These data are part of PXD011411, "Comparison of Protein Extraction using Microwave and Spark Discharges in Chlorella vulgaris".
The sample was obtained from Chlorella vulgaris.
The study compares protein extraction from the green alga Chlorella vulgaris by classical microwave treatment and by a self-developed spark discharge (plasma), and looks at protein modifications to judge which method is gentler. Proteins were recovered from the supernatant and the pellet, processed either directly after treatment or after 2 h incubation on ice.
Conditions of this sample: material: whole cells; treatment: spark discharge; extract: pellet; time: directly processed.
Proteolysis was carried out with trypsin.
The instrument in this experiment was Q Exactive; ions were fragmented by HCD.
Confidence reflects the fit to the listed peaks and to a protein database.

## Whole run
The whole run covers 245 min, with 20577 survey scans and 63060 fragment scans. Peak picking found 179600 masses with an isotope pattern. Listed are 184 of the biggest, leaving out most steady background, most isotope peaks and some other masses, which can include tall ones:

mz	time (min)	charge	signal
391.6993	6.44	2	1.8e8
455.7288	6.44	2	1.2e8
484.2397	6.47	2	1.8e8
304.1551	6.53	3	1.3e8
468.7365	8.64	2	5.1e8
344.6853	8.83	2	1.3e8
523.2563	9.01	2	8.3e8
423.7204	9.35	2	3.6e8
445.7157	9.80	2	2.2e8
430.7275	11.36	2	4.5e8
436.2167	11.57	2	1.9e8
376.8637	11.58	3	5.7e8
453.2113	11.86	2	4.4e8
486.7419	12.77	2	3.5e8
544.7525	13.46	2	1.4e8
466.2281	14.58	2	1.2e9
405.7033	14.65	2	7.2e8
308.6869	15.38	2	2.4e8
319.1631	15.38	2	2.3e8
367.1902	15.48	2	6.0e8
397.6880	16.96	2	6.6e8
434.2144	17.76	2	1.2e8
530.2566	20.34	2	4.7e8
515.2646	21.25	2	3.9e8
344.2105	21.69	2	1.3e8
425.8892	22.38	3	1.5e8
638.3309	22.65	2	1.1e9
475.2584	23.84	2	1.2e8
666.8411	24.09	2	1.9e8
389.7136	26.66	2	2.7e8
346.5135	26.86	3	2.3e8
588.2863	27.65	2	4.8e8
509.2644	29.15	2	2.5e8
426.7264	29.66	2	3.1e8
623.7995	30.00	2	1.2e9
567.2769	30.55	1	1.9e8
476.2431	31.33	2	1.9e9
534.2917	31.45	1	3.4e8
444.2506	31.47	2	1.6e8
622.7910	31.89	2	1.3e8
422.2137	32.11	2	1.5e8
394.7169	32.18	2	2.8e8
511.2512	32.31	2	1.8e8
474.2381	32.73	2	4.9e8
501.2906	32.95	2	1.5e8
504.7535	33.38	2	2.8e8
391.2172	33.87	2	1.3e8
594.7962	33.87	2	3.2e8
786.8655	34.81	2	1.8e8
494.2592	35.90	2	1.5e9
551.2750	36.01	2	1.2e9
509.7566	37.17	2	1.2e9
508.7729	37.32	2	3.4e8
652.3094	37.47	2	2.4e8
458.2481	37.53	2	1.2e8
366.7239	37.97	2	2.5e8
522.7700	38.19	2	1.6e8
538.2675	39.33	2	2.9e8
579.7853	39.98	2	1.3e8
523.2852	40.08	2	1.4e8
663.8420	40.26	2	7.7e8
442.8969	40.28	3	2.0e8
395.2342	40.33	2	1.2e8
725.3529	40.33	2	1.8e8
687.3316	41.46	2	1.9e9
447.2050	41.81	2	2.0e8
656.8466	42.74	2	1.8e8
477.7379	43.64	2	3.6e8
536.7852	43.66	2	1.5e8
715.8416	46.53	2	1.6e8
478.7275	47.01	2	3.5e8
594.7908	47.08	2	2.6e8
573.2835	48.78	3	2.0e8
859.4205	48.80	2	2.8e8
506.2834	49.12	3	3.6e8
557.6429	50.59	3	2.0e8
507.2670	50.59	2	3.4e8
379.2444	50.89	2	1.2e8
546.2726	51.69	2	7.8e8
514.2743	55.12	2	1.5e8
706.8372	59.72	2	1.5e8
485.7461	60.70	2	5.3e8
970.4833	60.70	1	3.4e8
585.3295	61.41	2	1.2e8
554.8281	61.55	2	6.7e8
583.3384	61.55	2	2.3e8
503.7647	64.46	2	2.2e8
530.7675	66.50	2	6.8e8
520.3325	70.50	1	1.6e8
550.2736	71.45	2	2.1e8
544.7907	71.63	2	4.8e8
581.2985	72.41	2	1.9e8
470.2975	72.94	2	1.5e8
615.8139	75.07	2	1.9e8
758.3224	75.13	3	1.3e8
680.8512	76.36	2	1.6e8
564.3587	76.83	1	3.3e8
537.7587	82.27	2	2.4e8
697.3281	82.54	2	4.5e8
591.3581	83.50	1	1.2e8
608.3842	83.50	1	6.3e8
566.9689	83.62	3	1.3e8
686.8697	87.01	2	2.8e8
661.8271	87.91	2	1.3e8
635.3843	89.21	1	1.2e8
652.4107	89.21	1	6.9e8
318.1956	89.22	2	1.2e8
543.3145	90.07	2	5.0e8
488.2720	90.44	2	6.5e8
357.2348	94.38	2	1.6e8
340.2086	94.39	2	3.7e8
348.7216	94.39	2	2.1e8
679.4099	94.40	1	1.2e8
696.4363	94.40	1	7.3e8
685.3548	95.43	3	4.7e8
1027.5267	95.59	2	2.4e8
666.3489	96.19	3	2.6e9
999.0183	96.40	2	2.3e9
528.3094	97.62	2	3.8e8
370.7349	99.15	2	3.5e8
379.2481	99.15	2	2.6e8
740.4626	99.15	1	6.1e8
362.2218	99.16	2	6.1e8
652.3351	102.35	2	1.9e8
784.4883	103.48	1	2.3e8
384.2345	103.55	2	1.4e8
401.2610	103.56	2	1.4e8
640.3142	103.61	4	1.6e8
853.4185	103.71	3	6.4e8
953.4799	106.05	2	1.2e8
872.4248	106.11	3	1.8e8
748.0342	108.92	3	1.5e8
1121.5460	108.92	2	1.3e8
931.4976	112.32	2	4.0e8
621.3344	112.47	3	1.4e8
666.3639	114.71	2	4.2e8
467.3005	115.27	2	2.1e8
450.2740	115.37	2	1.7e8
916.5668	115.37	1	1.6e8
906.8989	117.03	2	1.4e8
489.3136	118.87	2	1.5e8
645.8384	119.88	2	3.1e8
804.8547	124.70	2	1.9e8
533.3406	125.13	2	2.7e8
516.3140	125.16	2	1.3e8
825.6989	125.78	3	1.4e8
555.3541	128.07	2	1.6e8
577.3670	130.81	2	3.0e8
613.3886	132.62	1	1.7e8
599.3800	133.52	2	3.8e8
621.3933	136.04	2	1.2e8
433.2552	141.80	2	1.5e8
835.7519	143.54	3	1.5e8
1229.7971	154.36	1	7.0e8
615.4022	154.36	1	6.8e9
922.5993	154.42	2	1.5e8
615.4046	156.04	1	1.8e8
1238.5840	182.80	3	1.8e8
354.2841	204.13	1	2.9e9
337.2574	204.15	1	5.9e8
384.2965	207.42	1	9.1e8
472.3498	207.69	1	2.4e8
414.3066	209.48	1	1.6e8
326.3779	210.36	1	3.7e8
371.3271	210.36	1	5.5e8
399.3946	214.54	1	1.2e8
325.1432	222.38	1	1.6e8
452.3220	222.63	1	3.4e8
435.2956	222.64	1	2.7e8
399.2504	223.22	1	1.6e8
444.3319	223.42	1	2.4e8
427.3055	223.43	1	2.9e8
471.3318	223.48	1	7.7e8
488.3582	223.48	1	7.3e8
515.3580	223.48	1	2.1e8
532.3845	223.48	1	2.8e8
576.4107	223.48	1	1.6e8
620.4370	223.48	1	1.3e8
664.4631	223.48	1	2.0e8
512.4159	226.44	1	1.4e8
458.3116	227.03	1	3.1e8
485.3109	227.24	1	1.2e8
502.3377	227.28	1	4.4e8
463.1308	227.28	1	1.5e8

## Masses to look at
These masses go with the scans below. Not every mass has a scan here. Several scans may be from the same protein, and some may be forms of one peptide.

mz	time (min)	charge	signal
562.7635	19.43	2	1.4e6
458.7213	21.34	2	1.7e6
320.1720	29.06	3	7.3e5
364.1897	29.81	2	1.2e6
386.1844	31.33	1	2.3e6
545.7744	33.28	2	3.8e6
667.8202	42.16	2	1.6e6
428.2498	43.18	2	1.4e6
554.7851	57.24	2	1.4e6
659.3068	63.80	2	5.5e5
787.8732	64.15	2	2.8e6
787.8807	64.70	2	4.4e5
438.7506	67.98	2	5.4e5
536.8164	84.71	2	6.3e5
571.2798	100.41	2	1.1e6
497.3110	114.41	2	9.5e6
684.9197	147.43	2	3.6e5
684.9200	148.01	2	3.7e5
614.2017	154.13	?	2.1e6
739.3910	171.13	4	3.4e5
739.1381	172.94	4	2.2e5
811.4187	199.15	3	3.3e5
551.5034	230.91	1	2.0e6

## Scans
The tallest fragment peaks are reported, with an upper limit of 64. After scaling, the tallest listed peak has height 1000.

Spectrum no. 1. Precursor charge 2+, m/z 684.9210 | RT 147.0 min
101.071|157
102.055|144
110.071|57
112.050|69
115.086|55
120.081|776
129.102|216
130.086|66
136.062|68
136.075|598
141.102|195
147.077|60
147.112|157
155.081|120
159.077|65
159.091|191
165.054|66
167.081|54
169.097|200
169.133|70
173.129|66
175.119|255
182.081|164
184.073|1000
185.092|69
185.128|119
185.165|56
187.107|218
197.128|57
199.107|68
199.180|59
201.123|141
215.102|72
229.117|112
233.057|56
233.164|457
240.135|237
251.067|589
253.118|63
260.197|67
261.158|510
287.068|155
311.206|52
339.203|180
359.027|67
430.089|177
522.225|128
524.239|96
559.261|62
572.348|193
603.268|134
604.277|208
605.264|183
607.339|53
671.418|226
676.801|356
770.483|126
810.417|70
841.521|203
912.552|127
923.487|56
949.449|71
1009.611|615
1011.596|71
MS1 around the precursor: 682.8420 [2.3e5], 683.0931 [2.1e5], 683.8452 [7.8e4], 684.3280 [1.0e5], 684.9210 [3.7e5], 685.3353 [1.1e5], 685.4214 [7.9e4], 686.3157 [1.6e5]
Peak annotations:
| m/z | ion |
|---|---|
| 175.119 | y(1) +R |
| 572.348 | y(6) |
| 671.418 | y(7) +V |
| 770.483 | y(8) +V |
| 841.521 | y(9) +A |
| 912.552 | y(10) +A |
| 1009.611 | y(11) +P |
| 261.158 | b(2) +FL |
| 233.164 | a(2) |
| 240.135 | int. PAA |
| 339.203 | int. VPAA |
| 120.081 | imm. F |
Possible identities: {"FLVPAAVVGAVLGR": "99%"}
From: K Homology domain-containing protein (D9Q98_007915, A0A9D4THU8)

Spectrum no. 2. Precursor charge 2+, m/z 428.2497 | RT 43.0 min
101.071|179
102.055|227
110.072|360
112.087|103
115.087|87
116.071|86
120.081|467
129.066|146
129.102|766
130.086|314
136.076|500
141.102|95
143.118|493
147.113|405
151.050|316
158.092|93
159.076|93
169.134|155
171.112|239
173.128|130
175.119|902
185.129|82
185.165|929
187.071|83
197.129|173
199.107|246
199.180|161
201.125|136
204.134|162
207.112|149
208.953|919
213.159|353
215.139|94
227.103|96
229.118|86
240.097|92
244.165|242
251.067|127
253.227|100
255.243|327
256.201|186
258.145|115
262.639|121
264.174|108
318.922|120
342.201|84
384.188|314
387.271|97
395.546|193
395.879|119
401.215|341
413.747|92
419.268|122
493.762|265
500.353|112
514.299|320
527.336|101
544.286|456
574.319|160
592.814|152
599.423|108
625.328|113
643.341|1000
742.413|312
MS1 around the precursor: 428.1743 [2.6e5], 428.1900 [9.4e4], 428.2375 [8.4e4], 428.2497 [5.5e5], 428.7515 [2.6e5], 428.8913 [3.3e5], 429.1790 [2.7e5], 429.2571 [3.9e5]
Peak annotations:
| m/z | ion |
|---|---|
| 175.119 | y(1) +R |
| 401.215 | y(3) +PE |
| 514.299 | y(4) +I |
| 643.341 | y(5) +E |
| 742.413 | y(6) +V |
| 213.159 | b(2) +IV |
| 342.201 | b(3) +E |
| 158.092 | y(1)-NH3 |
| 384.188 | y(3)-NH3 |
| 625.328 | y(5)-H2O |
| 185.165 | a(2) |
| 102.055 | imm. E |
| 112.087 | imm. R-NH3 |
Possible identities: {"IVEIPER": "85%", "something unlisted": "15%"}
From: K Homology domain-containing protein (D9Q98_007915, A0A9D4THU8)

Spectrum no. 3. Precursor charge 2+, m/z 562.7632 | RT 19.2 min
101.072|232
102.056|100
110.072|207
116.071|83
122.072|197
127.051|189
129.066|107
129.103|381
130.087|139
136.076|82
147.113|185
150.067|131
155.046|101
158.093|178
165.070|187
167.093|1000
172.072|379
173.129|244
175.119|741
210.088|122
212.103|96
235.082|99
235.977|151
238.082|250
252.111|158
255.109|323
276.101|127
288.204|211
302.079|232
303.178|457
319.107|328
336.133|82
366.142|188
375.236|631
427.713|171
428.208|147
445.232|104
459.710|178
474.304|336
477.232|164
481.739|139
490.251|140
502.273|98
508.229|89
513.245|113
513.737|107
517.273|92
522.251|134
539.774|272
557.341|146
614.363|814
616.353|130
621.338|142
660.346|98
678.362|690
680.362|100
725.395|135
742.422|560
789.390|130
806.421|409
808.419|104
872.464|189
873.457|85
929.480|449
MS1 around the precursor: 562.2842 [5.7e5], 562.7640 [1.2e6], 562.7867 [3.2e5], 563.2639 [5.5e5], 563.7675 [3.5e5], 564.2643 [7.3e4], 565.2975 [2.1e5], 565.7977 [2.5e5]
Peak annotations:
| m/z | ion |
|---|---|
| 175.119 | y(1) +R |
| 288.204 | y(2) +I |
| 375.236 | y(3) +S |
| 474.304 | y(4) +V |
| 621.338 | y(5) +M[Oxidation] |
| 678.362 | y(6) +G |
| 806.421 | y(7) +Q |
| 477.232 | y(8)^2+ +M[Oxidation] |
| 172.072 | b(2) +GN |
| 319.107 | b(3) +M[Oxidation] |
| 158.093 | y(1)-NH3 |
| 557.341 | y(5)-CH4SO |
| 614.363 | y(6)-CH4SO |
| 660.346 | y(6)-H2O |
| 742.422 | y(7)-CH4SO |
| 789.390 | y(7)-NH3 |
| 445.232 | y(8)-CH4SO^2+ |
| 155.046 | b(2)-NH3 |
| 255.109 | b(3)-CH4SO |
| 302.079 | b(3)-NH3 |
| 101.072 | imm. Q |
Possible identities: {"GNM[Oxidation]QGM[Oxidation]VSIR": "99%"}
From: CBS domain-containing protein (D9Q98_010188, A0A9D4YWD0)

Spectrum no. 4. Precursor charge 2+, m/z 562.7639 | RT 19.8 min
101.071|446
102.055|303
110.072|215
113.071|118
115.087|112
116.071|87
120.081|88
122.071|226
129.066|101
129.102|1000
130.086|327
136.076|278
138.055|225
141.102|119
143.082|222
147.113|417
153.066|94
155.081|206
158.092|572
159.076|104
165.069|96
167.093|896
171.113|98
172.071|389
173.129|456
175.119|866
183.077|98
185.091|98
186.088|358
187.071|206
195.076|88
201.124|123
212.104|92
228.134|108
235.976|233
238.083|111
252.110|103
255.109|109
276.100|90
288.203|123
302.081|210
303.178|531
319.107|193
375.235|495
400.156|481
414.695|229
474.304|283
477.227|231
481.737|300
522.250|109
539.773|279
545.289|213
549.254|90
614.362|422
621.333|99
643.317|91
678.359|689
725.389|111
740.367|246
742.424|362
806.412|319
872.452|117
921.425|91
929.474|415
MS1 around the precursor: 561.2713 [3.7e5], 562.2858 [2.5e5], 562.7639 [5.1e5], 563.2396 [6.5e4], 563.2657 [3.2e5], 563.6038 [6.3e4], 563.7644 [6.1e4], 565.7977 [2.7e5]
Same precursor as scan 3. The peaks in common include that scan's y(1), y(2), y(3), y(4), y(5), y(6), y(7) and y(8)^2+.
Peak annotations:
| m/z | ion |
|---|---|
| 175.119 | y(1) +R |
| 288.203 | y(2) +I |
| 375.235 | y(3) +S |
| 474.304 | y(4) +V |
| 621.333 | y(5) +M[Oxidation] |
| 678.359 | y(6) +G |
| 806.412 | y(7) +Q |
| 477.227 | y(8)^2+ +M[Oxidation] |
| 172.071 | b(2) +GN |
| 319.107 | b(3) +M[Oxidation] |
| 158.092 | y(1)-NH3 |
| 614.362 | y(6)-CH4SO |
| 742.424 | y(7)-CH4SO |
| 255.109 | b(3)-CH4SO |
| 302.081 | b(3)-NH3 |
| 101.071 | imm. Q |
Possible identities: {"GNM[Oxidation]QGM[Oxidation]VSIR": "99%"}
From: CBS domain-containing protein (D9Q98_010188, A0A9D4YWD0)

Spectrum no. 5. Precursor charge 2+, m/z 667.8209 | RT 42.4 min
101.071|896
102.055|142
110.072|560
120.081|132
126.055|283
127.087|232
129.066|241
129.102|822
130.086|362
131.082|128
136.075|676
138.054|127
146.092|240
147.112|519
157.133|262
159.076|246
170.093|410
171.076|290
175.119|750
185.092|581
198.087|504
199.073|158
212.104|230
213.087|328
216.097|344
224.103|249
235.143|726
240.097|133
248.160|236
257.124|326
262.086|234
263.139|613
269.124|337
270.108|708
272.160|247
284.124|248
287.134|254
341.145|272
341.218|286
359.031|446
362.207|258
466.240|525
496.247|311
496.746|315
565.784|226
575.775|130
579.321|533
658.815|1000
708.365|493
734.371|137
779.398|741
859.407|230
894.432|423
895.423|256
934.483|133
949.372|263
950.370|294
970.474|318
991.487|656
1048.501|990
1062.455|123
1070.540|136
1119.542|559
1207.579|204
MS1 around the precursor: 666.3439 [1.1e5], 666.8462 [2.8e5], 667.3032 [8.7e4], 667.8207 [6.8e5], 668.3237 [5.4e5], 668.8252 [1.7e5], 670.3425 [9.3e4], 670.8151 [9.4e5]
Peak annotations:
| m/z | ion |
|---|---|
| 175.119 | y(1) +R |
| 466.240 | y(3) +YQ |
| 579.321 | y(4) +I |
| 708.365 | y(5) +E |
| 779.398 | y(6) +A |
| 894.432 | y(7) +D |
| 991.487 | y(8) +P |
| 496.247 | y(8)^2+ |
| 1048.501 | y(9) +G |
| 1119.542 | y(10) +A |
| 216.097 | b(2) +QS |
| 287.134 | b(3) +A |
| 198.087 | b(2)-H2O |
| 199.073 | b(2)-NH3 |
| 269.124 | b(3)-H2O |
| 270.108 | b(3)-NH3 |
| 101.071 | a(1) |
| 658.815 | prec-H2O^2+ |
| 129.066 | int. AG |
| 131.082 | int. SA-CO |
| 159.076 | int. SA |
| 185.092 | int. PD-CO |
| 213.087 | int. PD |
| 284.124 | int. PDA |
| 341.145 | int. AGPD |
| 102.055 | imm. E |
| 136.075 | imm. Y |
| 496.746 | y(8)^2+ iso1 |
Possible identities: {"QSAGPDAEIYQR": "99%"}
From: Small VCP/p97-interacting protein (D9Q98_001786, A0A9D4TV79)

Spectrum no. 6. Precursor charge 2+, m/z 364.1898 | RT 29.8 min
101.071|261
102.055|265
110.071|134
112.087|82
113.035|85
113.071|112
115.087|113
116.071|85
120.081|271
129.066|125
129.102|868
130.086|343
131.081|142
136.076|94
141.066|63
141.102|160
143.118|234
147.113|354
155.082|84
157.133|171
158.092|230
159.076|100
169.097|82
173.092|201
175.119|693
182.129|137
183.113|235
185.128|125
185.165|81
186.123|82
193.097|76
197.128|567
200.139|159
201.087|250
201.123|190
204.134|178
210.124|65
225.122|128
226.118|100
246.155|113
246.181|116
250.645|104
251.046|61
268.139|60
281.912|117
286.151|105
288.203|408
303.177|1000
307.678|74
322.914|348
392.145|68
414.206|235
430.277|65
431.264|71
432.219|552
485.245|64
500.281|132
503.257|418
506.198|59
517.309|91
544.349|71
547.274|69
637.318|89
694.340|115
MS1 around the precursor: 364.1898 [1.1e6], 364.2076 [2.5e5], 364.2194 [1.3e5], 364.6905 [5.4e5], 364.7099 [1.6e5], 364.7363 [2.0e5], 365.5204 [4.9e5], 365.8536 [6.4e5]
Peak annotations:
| m/z | ion |
|---|---|
| 175.119 | y(1) +R |
| 246.155 | y(2) +A |
| 432.219 | y(4) +AD |
| 503.257 | y(5) +A |
| 225.122 | b(2) +[Gln->pyro-Glu]-QL |
| 158.092 | y(1)-NH3 |
| 414.206 | y(4)-H2O |
| 485.245 | y(5)-H2O |
| 197.128 | a(2) |
| 101.071 | imm. Q |
| 112.087 | imm. R-NH3 |
Possible identities: {"[Gln->pyro-Glu]-QLAADAR": "50%", "something unlisted": "50%"}
From: adenylate kinase (D9Q98_003460, A0A9D4YZ17), if the peptide is right

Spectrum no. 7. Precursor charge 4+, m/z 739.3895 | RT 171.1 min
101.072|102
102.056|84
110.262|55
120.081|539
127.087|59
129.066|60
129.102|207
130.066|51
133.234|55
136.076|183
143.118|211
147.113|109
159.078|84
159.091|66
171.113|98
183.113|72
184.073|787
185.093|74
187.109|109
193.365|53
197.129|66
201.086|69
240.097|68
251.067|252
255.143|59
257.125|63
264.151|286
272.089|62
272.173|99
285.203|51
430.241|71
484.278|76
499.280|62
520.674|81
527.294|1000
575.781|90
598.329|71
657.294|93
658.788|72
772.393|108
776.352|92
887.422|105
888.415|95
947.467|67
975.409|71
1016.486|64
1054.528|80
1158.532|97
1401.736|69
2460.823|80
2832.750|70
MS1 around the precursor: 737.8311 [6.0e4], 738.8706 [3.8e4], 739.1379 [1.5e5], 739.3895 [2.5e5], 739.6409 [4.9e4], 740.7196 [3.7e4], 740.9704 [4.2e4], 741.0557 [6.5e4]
Peak annotations:
| m/z | ion |
|---|---|
| 272.173 | y(2) +PR |
| 430.241 | y(4) +GT |
| 527.294 | y(5) +P |
| 264.151 | y(5)^2+ |
| 598.329 | y(6) +A |
| 772.393 | y(8) +SS |
| 887.422 | y(9) +D |
| 1158.532 | y(12) +AAE |
| 171.113 | b(2) +VA |
| 484.278 | b(5) +VDV |
| 255.143 | y(2)-NH3 |
| 143.118 | a(2) |
| 101.072 | imm. Q |
| 102.056 | imm. E |
Possible identities: {"VAVDVVM[Oxidation]LATGLLQQQLAAEDSSAPGTPR selected as M+1": "90%"}
From: K Homology domain-containing protein (D9Q98_007915, A0A9D4THU8)

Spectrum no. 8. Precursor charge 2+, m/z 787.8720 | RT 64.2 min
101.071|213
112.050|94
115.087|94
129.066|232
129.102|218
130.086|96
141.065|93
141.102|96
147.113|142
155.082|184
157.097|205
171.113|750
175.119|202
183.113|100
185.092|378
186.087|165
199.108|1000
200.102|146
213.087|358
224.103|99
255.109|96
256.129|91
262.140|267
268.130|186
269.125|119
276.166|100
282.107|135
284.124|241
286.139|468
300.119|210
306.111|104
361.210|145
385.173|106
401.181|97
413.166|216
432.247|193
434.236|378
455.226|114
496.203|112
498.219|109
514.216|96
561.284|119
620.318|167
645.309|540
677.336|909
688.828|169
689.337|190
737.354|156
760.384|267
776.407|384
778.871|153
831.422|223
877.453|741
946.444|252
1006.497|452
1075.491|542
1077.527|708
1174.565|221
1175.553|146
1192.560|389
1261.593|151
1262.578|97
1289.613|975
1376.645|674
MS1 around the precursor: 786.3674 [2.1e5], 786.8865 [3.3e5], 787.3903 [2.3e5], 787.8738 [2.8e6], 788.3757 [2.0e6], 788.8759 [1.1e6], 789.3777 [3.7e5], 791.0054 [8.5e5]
Peak annotations:
| m/z | ion |
|---|---|
| 175.119 | y(1) +R |
| 276.166 | y(2) +T |
| 434.236 | y(4) +GT |
| 620.318 | y(5) +W |
| 677.336 | y(6) +G |
| 776.407 | y(7) +V |
| 877.453 | y(8) +T |
| 1006.497 | y(9) +E |
| 1077.527 | y(10) +A |
| 1192.560 | y(11) +D |
| 1289.613 | y(12) +P |
| 645.309 | y(12)^2+ |
| 1376.645 | y(13) +S |
| 688.828 | y(13)^2+ |
| 737.354 | y(14)^2+ +P |
| 199.108 | b(2) +TP |
| 286.139 | b(3) +S |
| 498.219 | b(5) +PD |
| 268.130 | b(3)-H2O |
| 171.113 | a(2) |
| 778.871 | prec-H2O^2+ |
| 129.102 | int. VG-CO |
| 157.097 | int. VG |
| 185.092 | int. PS |
| 213.087 | int. PD |
| 282.107 | int. SPD-H2O |
| 284.124 | int. PDA |
| 300.119 | int. SPD |
| 413.166 | int. PDAE |
| 514.216 | int. PDAET |
Possible identities: {"TPSPDAETVGWGTTR": "99%"}
From: CBS domain-containing protein (D9Q98_010188, A0A9D4YWD0)

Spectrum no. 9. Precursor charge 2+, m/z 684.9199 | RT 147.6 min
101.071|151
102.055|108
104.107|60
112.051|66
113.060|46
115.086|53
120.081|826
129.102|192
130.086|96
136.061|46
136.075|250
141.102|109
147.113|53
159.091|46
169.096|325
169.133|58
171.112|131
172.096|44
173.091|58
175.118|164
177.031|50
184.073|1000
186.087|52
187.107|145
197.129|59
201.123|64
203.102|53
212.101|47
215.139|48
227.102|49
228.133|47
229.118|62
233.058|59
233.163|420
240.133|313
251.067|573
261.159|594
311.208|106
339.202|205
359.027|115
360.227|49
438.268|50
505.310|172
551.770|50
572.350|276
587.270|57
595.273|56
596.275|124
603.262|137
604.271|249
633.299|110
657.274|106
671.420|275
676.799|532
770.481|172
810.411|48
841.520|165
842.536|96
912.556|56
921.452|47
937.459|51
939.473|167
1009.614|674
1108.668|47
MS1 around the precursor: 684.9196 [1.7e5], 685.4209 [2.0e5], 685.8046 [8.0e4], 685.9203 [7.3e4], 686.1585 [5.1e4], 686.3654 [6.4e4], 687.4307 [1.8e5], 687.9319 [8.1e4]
The same precursor as scan 1. Recurring here: scan 1's b(2), y(1), y(6), y(7), y(8), y(9), y(10) and y(11).
Peak annotations:
| m/z | ion |
|---|---|
| 175.118 | y(1) +R |
| 572.350 | y(6) |
| 671.420 | y(7) +V |
| 770.481 | y(8) +V |
| 841.520 | y(9) +A |
| 912.556 | y(10) +A |
| 1009.614 | y(11) +P |
| 505.310 | y(11)^2+ |
| 1108.668 | y(12) +V |
| 261.159 | b(2) +FL |
| 360.227 | b(3) +V |
| 233.163 | a(2) |
| 228.133 | int. VGA |
| 240.133 | int. PAA |
| 339.202 | int. VPAA |
| 438.268 | int. PAAVV |
| 120.081 | imm. F |
Possible identities: {"FLVPAAVVGAVLGR": "98%"}
From: K Homology domain-containing protein (D9Q98_007915, A0A9D4THU8)

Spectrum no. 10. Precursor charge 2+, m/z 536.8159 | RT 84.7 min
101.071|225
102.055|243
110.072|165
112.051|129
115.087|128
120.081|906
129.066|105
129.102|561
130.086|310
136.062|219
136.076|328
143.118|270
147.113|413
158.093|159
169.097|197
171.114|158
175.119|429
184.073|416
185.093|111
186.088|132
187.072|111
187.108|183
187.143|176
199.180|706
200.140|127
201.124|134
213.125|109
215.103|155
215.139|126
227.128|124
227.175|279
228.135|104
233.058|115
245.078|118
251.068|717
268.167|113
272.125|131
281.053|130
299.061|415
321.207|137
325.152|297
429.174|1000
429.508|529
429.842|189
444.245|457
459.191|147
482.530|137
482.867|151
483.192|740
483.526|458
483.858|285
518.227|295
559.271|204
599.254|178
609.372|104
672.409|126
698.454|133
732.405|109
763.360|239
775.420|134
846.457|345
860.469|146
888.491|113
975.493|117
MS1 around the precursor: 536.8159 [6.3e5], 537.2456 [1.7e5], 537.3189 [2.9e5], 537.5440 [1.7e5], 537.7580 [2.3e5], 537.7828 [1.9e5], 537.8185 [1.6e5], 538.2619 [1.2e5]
Peak annotations:
| m/z | ion |
|---|---|
| 147.113 | y(1) +K |
| 775.420 | y(7) |
| 846.457 | y(8) +A |
| 227.175 | b(2) +IL |
| 129.102 | y(1)-H2O |
| 130.086 | y(1)-NH3 |
| 609.372 | b(6)-H2O |
| 199.180 | a(2) |
Possible identities: {"ILATLDALDK": "90%"}
From: Uncharacterized protein (D9Q98_003996, A0A9D4YXP4)

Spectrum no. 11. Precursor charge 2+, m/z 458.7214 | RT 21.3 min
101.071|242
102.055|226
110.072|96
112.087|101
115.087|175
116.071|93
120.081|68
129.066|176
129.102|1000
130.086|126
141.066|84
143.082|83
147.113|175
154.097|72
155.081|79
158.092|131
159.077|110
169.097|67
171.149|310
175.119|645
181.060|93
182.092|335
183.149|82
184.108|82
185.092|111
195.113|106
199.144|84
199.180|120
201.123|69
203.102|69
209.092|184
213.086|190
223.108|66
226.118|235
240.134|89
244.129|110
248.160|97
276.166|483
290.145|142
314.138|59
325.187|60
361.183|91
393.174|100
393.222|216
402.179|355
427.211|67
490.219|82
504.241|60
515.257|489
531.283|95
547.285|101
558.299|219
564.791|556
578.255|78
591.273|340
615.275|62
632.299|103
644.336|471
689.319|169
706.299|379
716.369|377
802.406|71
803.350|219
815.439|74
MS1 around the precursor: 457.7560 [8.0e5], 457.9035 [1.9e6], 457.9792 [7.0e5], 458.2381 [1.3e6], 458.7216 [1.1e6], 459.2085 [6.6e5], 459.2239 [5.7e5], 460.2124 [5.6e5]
Peak annotations:
| m/z | ion |
|---|---|
| 175.119 | y(1) +R |
| 290.145 | y(2) +D |
| 361.183 | y(3) +A |
| 490.219 | y(4) +E |
| 591.273 | y(5) +T |
| 706.299 | y(6) +D |
| 803.350 | y(7) +P |
| 402.179 | y(7)^2+ |
| 158.092 | y(1)-NH3 |
| 393.174 | y(7)-H2O^2+ |
| 183.149 | a(2) |
| 102.055 | imm. E |
| 112.087 | imm. R-NH3 |
Possible identities: {"LPDTEADR": "99%"}
From: Small VCP/p97-interacting protein (D9Q98_001786, A0A9D4TV79)

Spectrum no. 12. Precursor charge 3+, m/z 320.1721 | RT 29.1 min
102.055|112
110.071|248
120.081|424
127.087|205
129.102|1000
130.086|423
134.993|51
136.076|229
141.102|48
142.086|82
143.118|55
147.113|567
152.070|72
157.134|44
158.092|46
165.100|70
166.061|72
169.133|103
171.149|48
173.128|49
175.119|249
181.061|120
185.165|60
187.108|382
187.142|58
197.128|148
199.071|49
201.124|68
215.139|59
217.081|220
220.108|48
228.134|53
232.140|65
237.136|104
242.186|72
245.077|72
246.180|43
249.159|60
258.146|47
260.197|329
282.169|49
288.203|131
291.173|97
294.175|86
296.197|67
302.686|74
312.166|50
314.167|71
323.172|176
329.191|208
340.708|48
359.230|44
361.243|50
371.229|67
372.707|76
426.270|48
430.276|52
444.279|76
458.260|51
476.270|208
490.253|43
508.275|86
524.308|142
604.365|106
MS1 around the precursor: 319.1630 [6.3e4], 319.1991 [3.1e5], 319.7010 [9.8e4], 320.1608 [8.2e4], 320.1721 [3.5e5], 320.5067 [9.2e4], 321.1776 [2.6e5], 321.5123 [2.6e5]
Peak annotations:
| m/z | ion |
|---|---|
| 147.113 | y(1) +K |
| 260.197 | y(2) +L |
| 508.275 | y(4) +TM[Oxidation] |
| 323.172 | y(5)^2+ +H |
| 372.707 | y(6)^2+ +V |
| 314.167 | b(3) +DVV |
| 129.102 | y(1)-H2O |
| 130.086 | y(1)-NH3 |
| 242.186 | y(2)-H2O |
| 444.279 | y(4)-CH4SO |
| 291.173 | y(5)-CH4SO^2+ |
| 340.708 | y(6)-CH4SO^2+ |
| 187.108 | a(2) |
| 110.071 | imm. H |
Possible identities: {"DVVHTM[Oxidation]LK": "99%"}
From: CBS domain-containing protein (D9Q98_010188, A0A9D4YWD0)

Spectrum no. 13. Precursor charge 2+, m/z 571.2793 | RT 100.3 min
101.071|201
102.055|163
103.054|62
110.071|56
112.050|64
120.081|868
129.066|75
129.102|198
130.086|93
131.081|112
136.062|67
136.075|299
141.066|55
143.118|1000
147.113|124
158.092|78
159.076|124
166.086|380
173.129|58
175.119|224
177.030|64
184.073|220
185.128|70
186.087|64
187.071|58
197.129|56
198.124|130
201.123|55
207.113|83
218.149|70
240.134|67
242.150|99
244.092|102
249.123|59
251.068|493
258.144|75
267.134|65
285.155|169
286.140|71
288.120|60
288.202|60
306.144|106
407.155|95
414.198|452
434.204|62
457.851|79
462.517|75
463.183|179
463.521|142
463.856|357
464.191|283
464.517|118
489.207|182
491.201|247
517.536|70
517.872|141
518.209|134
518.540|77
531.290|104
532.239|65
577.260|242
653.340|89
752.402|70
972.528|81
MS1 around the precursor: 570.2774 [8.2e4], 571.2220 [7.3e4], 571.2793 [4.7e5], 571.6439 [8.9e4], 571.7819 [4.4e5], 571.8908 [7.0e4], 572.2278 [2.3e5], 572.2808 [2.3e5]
Peak annotations:
| m/z | ion |
|---|---|
| 166.086 | y(1) +F |
| 267.134 | y(2) +T |
| 285.155 | b(2) +[Carbamidomethyl]-LN |
| 414.198 | b(3) +E |
| 577.260 | b(4) +Y |
| 249.123 | y(2)-H2O |
| 306.144 | y(3)-H2O |
| 434.204 | y(4)-H2O |
| 143.118 | a(1) |
| 407.155 | int. NEY |
| 101.071 | imm. Q |
| 102.055 | imm. E |
| 120.081 | imm. F |
| 136.075 | imm. Y |
Possible identities: {"[Carbamidomethyl]-LNEYIQGTF": "75%", "something unlisted": "25%"}
From: CBS domain-containing protein (D9Q98_010188, A0A9D4YWD0), if the peptide is right

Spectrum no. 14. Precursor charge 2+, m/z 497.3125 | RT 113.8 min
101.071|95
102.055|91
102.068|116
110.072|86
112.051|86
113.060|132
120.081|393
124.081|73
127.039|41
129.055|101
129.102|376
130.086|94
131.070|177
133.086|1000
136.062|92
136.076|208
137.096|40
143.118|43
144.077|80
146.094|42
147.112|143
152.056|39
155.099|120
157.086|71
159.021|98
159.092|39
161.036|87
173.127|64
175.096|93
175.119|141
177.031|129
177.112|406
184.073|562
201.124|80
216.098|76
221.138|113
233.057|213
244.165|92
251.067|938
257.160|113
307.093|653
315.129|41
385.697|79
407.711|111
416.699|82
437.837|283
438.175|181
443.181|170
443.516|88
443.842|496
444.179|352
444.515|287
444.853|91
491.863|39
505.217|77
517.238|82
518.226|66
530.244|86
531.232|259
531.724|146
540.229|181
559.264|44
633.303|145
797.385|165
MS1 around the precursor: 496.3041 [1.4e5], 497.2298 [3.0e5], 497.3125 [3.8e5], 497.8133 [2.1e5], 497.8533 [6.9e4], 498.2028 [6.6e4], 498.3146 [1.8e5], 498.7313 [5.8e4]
Peak annotations: no ion series assigned
Possible identities: unknown

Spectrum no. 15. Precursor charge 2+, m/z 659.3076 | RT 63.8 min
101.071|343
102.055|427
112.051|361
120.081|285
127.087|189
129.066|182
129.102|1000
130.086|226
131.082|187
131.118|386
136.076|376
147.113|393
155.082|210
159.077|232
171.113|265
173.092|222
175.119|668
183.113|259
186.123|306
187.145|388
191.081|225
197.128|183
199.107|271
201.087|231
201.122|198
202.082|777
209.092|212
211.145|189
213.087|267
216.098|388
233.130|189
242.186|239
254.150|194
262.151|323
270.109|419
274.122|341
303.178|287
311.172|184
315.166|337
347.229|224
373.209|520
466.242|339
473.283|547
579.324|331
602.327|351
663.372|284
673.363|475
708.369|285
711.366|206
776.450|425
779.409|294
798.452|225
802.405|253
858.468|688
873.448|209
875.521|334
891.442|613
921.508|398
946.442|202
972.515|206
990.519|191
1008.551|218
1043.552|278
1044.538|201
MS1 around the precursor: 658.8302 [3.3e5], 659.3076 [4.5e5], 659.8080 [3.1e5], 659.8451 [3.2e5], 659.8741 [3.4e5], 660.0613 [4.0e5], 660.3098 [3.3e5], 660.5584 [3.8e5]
Against scan 5, this peptide measures about 17.03 Da lighter. Shared peaks include scan 5's y(1), y(3), y(4), y(5) and y(6). Shifted by that mass: scan 5's b(3) to 270.109.
Peak annotations:
| m/z | ion |
|---|---|
| 175.119 | y(1) +R |
| 303.178 | y(2) +Q |
| 466.242 | y(3) +Y |
| 579.324 | y(4) +I |
| 708.369 | y(5) +E |
| 779.409 | y(6) +A |
| 270.109 | b(3) +[Gln->pyro-Glu]-QSA |
| 101.071 | imm. Q |
| 102.055 | imm. E |
| 136.076 | imm. Y |
Possible identities: {"[Gln->pyro-Glu]-QSAGPDAEIYQR": "90%"}
From: Small VCP/p97-interacting protein (D9Q98_001786, A0A9D4TV79)

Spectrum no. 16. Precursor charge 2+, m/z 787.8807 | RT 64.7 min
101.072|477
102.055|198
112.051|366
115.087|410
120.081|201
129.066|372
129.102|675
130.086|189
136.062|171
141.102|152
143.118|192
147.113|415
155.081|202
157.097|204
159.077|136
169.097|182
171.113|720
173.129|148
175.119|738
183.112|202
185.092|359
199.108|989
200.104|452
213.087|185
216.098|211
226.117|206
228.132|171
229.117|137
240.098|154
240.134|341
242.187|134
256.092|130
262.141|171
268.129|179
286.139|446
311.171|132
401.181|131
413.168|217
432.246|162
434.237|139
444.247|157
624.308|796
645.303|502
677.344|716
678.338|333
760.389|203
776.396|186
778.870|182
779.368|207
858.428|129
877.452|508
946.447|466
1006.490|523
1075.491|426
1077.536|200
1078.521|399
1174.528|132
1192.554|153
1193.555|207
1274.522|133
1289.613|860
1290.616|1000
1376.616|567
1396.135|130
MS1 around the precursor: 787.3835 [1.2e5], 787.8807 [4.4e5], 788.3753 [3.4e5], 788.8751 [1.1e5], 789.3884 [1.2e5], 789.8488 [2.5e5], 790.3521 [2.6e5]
Same precursor as scan 8. The peaks in common include that scan's y(6), y(7), y(8), y(9), y(10), y(11), y(12) and y(12)^2+.
Peak annotations:
| m/z | ion |
|---|---|
| 175.119 | y(1) +R |
| 434.237 | y(4) +GTT |
| 677.344 | y(6) +GW |
| 776.396 | y(7) +V |
| 877.452 | y(8) +T |
| 1006.490 | y(9) +E |
| 1077.536 | y(10) +A |
| 1192.554 | y(11) +D |
| 1289.613 | y(12) +P |
| 645.303 | y(12)^2+ |
| 199.108 | b(2) +TP |
| 286.139 | b(3) +S |
| 1174.528 | y(11)-H2O |
| 268.129 | b(3)-H2O |
| 171.113 | a(2) |
| 778.870 | prec-H2O^2+ |
| 779.368 | prec-NH3^2+ |
| 413.168 | int. PDAE |
| 102.055 | imm. E |
| 1193.555 | y(11) iso1 |
| 1290.616 | y(12) iso1 |
Possible identities: {"TPSPDAETVGWGTTR": "90%"}
From: CBS domain-containing protein (D9Q98_010188, A0A9D4YWD0)

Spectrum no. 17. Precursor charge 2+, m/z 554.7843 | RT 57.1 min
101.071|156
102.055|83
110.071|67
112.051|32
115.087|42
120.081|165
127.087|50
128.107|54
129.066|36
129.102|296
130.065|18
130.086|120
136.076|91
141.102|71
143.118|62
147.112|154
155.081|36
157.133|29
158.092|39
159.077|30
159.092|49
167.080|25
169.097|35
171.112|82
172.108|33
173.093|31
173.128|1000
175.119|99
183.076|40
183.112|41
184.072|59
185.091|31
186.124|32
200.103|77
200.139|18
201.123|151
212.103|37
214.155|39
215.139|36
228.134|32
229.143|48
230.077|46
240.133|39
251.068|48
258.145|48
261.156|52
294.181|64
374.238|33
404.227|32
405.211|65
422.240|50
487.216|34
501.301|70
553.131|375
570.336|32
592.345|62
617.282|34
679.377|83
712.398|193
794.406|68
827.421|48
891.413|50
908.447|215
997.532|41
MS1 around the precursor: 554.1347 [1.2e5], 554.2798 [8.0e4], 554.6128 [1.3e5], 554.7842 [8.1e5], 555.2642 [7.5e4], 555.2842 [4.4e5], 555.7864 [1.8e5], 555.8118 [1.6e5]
Peak annotations:
| m/z | ion |
|---|---|
| 147.112 | y(1) +K |
| 294.181 | y(2) +F |
| 422.240 | y(3) +Q |
| 592.345 | y(5) +GL |
| 679.377 | y(6) +S |
| 794.406 | y(7) +D |
| 908.447 | y(8) +N |
| 201.123 | b(2) +SI |
| 129.102 | y(1)-H2O |
| 130.086 | y(1)-NH3 |
| 404.227 | y(3)-H2O |
| 405.211 | y(3)-NH3 |
| 891.413 | y(8)-NH3 |
| 183.112 | b(2)-H2O |
| 173.128 | a(2) |
| 143.118 | int. GL-CO |
| 171.112 | int. GL |
| 200.139 | int. IN-CO |
| 228.134 | int. IN |
| 230.077 | int. ND |
| 240.133 | int. SGL-H2O |
| 258.145 | int. SGL |
| 101.071 | imm. Q |
| 120.081 | imm. F |
Possible identities: {"SINDSGLQFK": "99%"}
From: K Homology domain-containing protein (D9Q98_007915, A0A9D4THU8)

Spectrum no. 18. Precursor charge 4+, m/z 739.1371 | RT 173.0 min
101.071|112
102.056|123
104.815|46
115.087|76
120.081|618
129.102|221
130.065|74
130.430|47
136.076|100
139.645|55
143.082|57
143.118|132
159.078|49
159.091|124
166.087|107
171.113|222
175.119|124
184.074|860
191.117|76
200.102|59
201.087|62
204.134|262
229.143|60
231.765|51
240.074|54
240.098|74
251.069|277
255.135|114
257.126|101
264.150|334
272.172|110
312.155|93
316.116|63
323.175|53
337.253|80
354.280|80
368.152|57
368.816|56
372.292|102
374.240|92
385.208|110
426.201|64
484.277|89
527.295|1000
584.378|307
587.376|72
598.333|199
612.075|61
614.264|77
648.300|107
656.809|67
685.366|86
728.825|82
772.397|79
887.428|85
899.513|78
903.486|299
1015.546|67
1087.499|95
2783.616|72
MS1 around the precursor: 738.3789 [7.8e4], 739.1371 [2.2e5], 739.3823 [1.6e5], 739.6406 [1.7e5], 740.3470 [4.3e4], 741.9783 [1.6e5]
Peak annotations:
| m/z | ion |
|---|---|
| 175.119 | y(1) +R |
| 272.172 | y(2) +P |
| 527.295 | y(5) +PGT |
| 264.150 | y(5)^2+ |
| 598.333 | y(6) +A |
| 685.366 | y(7) +S |
| 772.397 | y(8) +S |
| 887.428 | y(9) +D |
| 1087.499 | y(11) +AE |
| 171.113 | b(2) +VA |
| 385.208 | b(4) +VD |
| 484.277 | b(5) +V |
| 1015.546 | b(10) |
| 143.118 | a(2) |
| 316.116 | int. AED |
| 101.071 | imm. Q |
| 102.056 | imm. E |
Possible identities: {"VAVDVVM[Oxidation]LATGLLQQQLAAEDSSAPGTPR": "90%"}
From: K Homology domain-containing protein (D9Q98_007915, A0A9D4THU8)

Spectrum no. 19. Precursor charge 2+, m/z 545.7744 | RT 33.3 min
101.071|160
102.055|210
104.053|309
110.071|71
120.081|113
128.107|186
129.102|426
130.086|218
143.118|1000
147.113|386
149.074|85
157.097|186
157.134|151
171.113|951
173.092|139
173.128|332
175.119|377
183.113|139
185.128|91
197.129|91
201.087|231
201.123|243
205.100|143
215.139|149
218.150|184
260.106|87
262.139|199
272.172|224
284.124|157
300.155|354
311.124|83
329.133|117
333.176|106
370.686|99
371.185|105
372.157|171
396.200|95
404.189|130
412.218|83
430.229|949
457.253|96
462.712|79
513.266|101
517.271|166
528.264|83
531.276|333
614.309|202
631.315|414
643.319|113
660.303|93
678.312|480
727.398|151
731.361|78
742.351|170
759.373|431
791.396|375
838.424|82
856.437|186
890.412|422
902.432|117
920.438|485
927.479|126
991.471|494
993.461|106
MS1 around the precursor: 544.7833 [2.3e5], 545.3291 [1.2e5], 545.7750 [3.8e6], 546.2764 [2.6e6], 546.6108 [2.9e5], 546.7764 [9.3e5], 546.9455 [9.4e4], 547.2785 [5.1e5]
Peak annotations:
| m/z | ion |
|---|---|
| 147.113 | y(1) +K |
| 262.139 | y(2) +D |
| 333.176 | y(3) +A |
| 430.229 | y(4) +P |
| 531.276 | y(5) +T |
| 678.312 | y(6) +M[Oxidation] |
| 791.396 | y(7) +I |
| 396.200 | y(7)^2+ |
| 920.438 | y(8) +E |
| 991.471 | y(9) +A |
| 171.113 | b(2) +VA |
| 300.155 | b(3) +E |
| 129.102 | y(1)-H2O |
| 130.086 | y(1)-NH3 |
| 412.218 | y(4)-H2O |
| 513.266 | y(5)-H2O |
| 614.309 | y(6)-CH4SO |
| 660.303 | y(6)-H2O |
| 727.398 | y(7)-CH4SO |
| 856.437 | y(8)-CH4SO |
| 902.432 | y(8)-H2O |
| 927.479 | y(9)-CH4SO |
| 143.118 | a(2) |
| 173.092 | int. AE-CO |
| 201.087 | int. AE |
| 284.124 | int. PAD |
| 102.055 | imm. E |
| 104.053 | imm. M |
Possible identities: {"VAEIM[Oxidation]TPADK": "99%"}
From: CBS domain-containing protein (D9Q98_010188, A0A9D4YWD0)

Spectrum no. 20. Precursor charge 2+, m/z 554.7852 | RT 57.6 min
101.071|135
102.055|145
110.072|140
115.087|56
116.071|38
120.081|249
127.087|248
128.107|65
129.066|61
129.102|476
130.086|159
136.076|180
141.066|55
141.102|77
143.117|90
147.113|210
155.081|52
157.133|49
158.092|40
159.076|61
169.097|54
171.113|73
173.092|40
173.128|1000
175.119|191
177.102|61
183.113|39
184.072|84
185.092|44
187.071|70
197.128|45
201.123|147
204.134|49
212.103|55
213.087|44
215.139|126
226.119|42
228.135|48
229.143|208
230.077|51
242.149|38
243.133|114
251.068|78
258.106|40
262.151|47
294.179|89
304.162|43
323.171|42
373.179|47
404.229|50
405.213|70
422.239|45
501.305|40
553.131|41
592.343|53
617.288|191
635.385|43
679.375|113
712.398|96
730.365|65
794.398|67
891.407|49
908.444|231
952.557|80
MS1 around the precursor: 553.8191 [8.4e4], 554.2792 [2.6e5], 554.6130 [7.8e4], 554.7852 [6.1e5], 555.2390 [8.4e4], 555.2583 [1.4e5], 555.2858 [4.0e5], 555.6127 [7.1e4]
Same precursor as scan 17. Recurring here: that scan's b(2), y(1), y(2), y(3), y(5), y(6), y(7) and y(8).
Peak annotations:
| m/z | ion |
|---|---|
| 147.113 | y(1) +K |
| 294.179 | y(2) +F |
| 422.239 | y(3) +Q |
| 592.343 | y(5) +GL |
| 679.375 | y(6) +S |
| 794.398 | y(7) +D |
| 908.444 | y(8) +N |
| 201.123 | b(2) +SI |
| 129.102 | y(1)-H2O |
| 130.086 | y(1)-NH3 |
| 404.229 | y(3)-H2O |
| 405.213 | y(3)-NH3 |
| 183.113 | b(2)-H2O |
| 173.128 | a(2) |
| 101.071 | imm. Q |
| 120.081 | imm. F |
Possible identities: {"SINDSGLQFK": "99%"}
From: K Homology domain-containing protein (D9Q98_007915, A0A9D4THU8)

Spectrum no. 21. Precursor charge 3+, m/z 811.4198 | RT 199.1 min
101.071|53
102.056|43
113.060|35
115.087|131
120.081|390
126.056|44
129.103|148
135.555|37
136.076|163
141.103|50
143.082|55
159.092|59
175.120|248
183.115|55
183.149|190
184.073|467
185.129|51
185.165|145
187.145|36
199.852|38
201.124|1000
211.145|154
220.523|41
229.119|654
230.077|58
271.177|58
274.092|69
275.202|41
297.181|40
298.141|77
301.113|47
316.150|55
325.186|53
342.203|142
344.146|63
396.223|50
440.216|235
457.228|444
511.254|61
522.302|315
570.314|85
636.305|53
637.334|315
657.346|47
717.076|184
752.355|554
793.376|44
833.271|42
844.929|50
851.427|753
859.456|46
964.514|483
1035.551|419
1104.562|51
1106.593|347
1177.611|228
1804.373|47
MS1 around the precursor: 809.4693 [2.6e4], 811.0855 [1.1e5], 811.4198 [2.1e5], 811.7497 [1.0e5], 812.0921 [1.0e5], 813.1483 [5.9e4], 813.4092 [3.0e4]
Peak annotations:
| m/z | ion |
|---|---|
| 175.120 | y(1) +R |
| 522.302 | y(4) +SFL |
| 637.334 | y(5) +D |
| 752.355 | y(6) +D |
| 851.427 | y(7) +V |
| 964.514 | y(8) +L |
| 1035.551 | y(9) +A |
| 1106.593 | y(10) +A |
| 1177.611 | y(11) +A |
| 229.119 | b(2) +DI |
| 342.203 | b(3) +L |
| 457.228 | b(4) +D |
| 570.314 | b(5) +L |
| 657.346 | b(6) +S |
| 271.177 | y(2)-NH3 |
| 201.124 | a(2) |
| 115.087 | int. AA-CO |
| 143.082 | int. AA |
| 183.149 | int. PL-CO |
| 185.129 | int. AL |
| 211.145 | int. PL |
| 230.077 | int. ND |
| 298.141 | int. DLS-H2O |
| 301.113 | int. NDA |
| 316.150 | int. DLS |
| 325.186 | int. PLN |
| 440.216 | int. PLND |
| 511.254 | int. PLNDA |
| 120.081 | imm. F |
Possible identities: {"DILDLSSPLNDAAAALVDDSFLR selected as M+1": "90%", "DILDLSSPLN[Deamidated]DAAAALVDDSFLR": "10%"}
From: Phospholipid/glycerol acyltransferase domain-containing protein (D9Q98_004271, A0A9D4YY89)

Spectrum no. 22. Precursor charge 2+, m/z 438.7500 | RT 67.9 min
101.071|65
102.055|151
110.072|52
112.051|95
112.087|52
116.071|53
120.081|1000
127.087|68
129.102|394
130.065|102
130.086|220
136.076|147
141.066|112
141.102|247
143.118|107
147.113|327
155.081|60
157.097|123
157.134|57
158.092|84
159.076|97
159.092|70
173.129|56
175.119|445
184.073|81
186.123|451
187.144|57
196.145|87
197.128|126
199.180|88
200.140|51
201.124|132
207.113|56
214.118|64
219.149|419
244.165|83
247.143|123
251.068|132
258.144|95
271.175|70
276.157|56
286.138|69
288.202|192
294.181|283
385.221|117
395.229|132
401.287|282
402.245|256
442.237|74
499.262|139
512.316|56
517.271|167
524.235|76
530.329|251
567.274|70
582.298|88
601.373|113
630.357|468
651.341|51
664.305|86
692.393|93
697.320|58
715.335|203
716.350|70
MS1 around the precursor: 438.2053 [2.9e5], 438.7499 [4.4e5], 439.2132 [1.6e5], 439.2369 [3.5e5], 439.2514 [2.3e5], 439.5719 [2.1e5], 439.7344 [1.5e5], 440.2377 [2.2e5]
Peak annotations:
| m/z | ion |
|---|---|
| 175.119 | y(1) +R |
| 402.245 | y(4) +GVA |
| 517.271 | y(5) +D |
| 630.357 | y(6) +L |
| 247.143 | b(2) +FV |
| 158.092 | y(1)-NH3 |
| 385.221 | y(4)-NH3 |
| 499.262 | y(5)-H2O |
| 219.149 | a(2) |
| 286.138 | int. LDG |
| 112.087 | imm. R-NH3 |
| 120.081 | imm. F |
Possible identities: {"FVLDGVAR": "95%"}
From: 3-phosphoshikimate 1-carboxyvinyltransferase (D9Q98_007386, A0A9D4YVQ6)
Likely also present: RLDGGTDAELLR [z=3] - y(2) 288.202, y(3) 401.287, b(4) 442.237, y(4) 530.329, b(7) 715.335

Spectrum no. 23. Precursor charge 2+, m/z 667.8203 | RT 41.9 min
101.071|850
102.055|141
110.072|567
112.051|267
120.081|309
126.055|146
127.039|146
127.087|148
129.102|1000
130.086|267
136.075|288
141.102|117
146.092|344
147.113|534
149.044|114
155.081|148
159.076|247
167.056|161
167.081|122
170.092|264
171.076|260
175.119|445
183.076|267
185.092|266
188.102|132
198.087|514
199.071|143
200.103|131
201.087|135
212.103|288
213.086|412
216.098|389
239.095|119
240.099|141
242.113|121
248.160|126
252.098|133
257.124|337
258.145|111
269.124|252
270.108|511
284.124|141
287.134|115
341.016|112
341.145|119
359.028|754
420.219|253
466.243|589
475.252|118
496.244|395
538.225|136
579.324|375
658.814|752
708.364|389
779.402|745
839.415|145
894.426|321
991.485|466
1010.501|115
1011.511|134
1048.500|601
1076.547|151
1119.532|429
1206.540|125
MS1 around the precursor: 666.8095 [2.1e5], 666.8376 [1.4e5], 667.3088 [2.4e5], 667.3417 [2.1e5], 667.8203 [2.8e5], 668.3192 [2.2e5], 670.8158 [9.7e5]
Same precursor as scan 5. Recurring here: that scan's y(4), y(5), y(6), y(7), y(8), y(8)^2+, y(9) and y(10).
Peak annotations:
| m/z | ion |
|---|---|
| 175.119 | y(1) +R |
| 466.243 | y(3) +YQ |
| 579.324 | y(4) +I |
| 708.364 | y(5) +E |
| 779.402 | y(6) +A |
| 894.426 | y(7) +D |
| 991.485 | y(8) +P |
| 496.244 | y(8)^2+ |
| 1048.500 | y(9) +G |
| 1119.532 | y(10) +A |
| 216.098 | b(2) +QS |
| 287.134 | b(3) +A |
| 198.087 | b(2)-H2O |
| 199.071 | b(2)-NH3 |
| 269.124 | b(3)-H2O |
| 270.108 | b(3)-NH3 |
| 538.225 | b(6)-H2O |
| 101.071 | a(1) |
| 188.102 | a(2) |
| 658.814 | prec-H2O^2+ |
| 127.087 | int. GP-CO |
| 155.081 | int. GP |
| 159.076 | int. SA |
| 183.076 | int. AE-H2O |
| 185.092 | int. PD-CO |
| 201.087 | int. AE |
| 213.086 | int. PD |
| 284.124 | int. PDA |
| 341.145 | int. AGPD |
| 102.055 | imm. E |
| 136.075 | imm. Y |
Possible identities: {"QSAGPDAEIYQR": "99%"}
From: Small VCP/p97-interacting protein (D9Q98_001786, A0A9D4TV79)

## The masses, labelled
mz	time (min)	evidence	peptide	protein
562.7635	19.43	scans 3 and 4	GNM[Oxidation]QGM[Oxidation]VSIR	CBS domain-containing protein (A0A9D4YWD0)
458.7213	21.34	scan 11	LPDTEADR	Small VCP/p97-interacting protein (A0A9D4TV79)
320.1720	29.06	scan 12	DVVHTM[Oxidation]LK	CBS domain-containing protein (A0A9D4YWD0)
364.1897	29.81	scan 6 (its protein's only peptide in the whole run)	[Gln->pyro-Glu]-QLAADAR (uncertain)	adenylate kinase (A0A9D4YZ17), if the peptide is right (rests on one peptide)
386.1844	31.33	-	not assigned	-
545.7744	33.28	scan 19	VAEIM[Oxidation]TPADK	CBS domain-containing protein (A0A9D4YWD0)
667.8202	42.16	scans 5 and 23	QSAGPDAEIYQR	Small VCP/p97-interacting protein (A0A9D4TV79)
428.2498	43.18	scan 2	IVEIPER	K Homology domain-containing protein (A0A9D4THU8)
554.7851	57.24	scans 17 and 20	SINDSGLQFK	K Homology domain-containing protein (A0A9D4THU8)
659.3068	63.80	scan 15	[Gln->pyro-Glu]-QSAGPDAEIYQR	Small VCP/p97-interacting protein (A0A9D4TV79)
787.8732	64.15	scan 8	TPSPDAETVGWGTTR	CBS domain-containing protein (A0A9D4YWD0)
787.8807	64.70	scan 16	TPSPDAETVGWGTTR	CBS domain-containing protein (A0A9D4YWD0)
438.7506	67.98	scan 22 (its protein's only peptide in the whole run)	FVLDGVAR	3-phosphoshikimate 1-carboxyvinyltransferase (A0A9D4YVQ6) (rests on one peptide)
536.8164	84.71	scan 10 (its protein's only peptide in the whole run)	ILATLDALDK	Uncharacterized protein (A0A9D4YXP4) (rests on one peptide)
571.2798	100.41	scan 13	[Carbamidomethyl]-LNEYIQGTF (uncertain)	CBS domain-containing protein (A0A9D4YWD0), if the peptide is right
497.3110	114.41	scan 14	not assigned	-
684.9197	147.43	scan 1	FLVPAAVVGAVLGR	K Homology domain-containing protein (A0A9D4THU8)
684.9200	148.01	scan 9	FLVPAAVVGAVLGR	K Homology domain-containing protein (A0A9D4THU8)
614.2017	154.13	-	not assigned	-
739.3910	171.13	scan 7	VAVDVVM[Oxidation]LATGLLQQQLAAEDSSAPGTPR selected as M+1	K Homology domain-containing protein (A0A9D4THU8)
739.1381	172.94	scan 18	VAVDVVM[Oxidation]LATGLLQQQLAAEDSSAPGTPR	K Homology domain-containing protein (A0A9D4THU8)
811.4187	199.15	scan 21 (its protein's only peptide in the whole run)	DILDLSSPLNDAAAALVDDSFLR selected as M+1	Phospholipid/glycerol acyltransferase domain-containing protein (A0A9D4YY89) (rests on one peptide)
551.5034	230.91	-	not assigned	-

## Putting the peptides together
- Scans 1, 2, 7, 9, 17, 18 and 20: 4 peptides of K Homology domain-containing protein (D9Q98_007915, A0A9D4THU8). These scans cover residues 85-108, 272-278 and 327-355 of its 384 residues.
- Scans 3, 4, 8, 12, 16 and 19: 4 peptides of CBS domain-containing protein (D9Q98_010188, A0A9D4YWD0). These scans cover residues 41-55, 146-155 and 186-203 of its 220 residues. Scan 13 may belong here too.
- Scans 5, 11, 15 and 23: 2 peptides of Small VCP/p97-interacting protein (D9Q98_001786, A0A9D4TV79). These scans cover residues 8-19 and 25-32 of its 85 residues.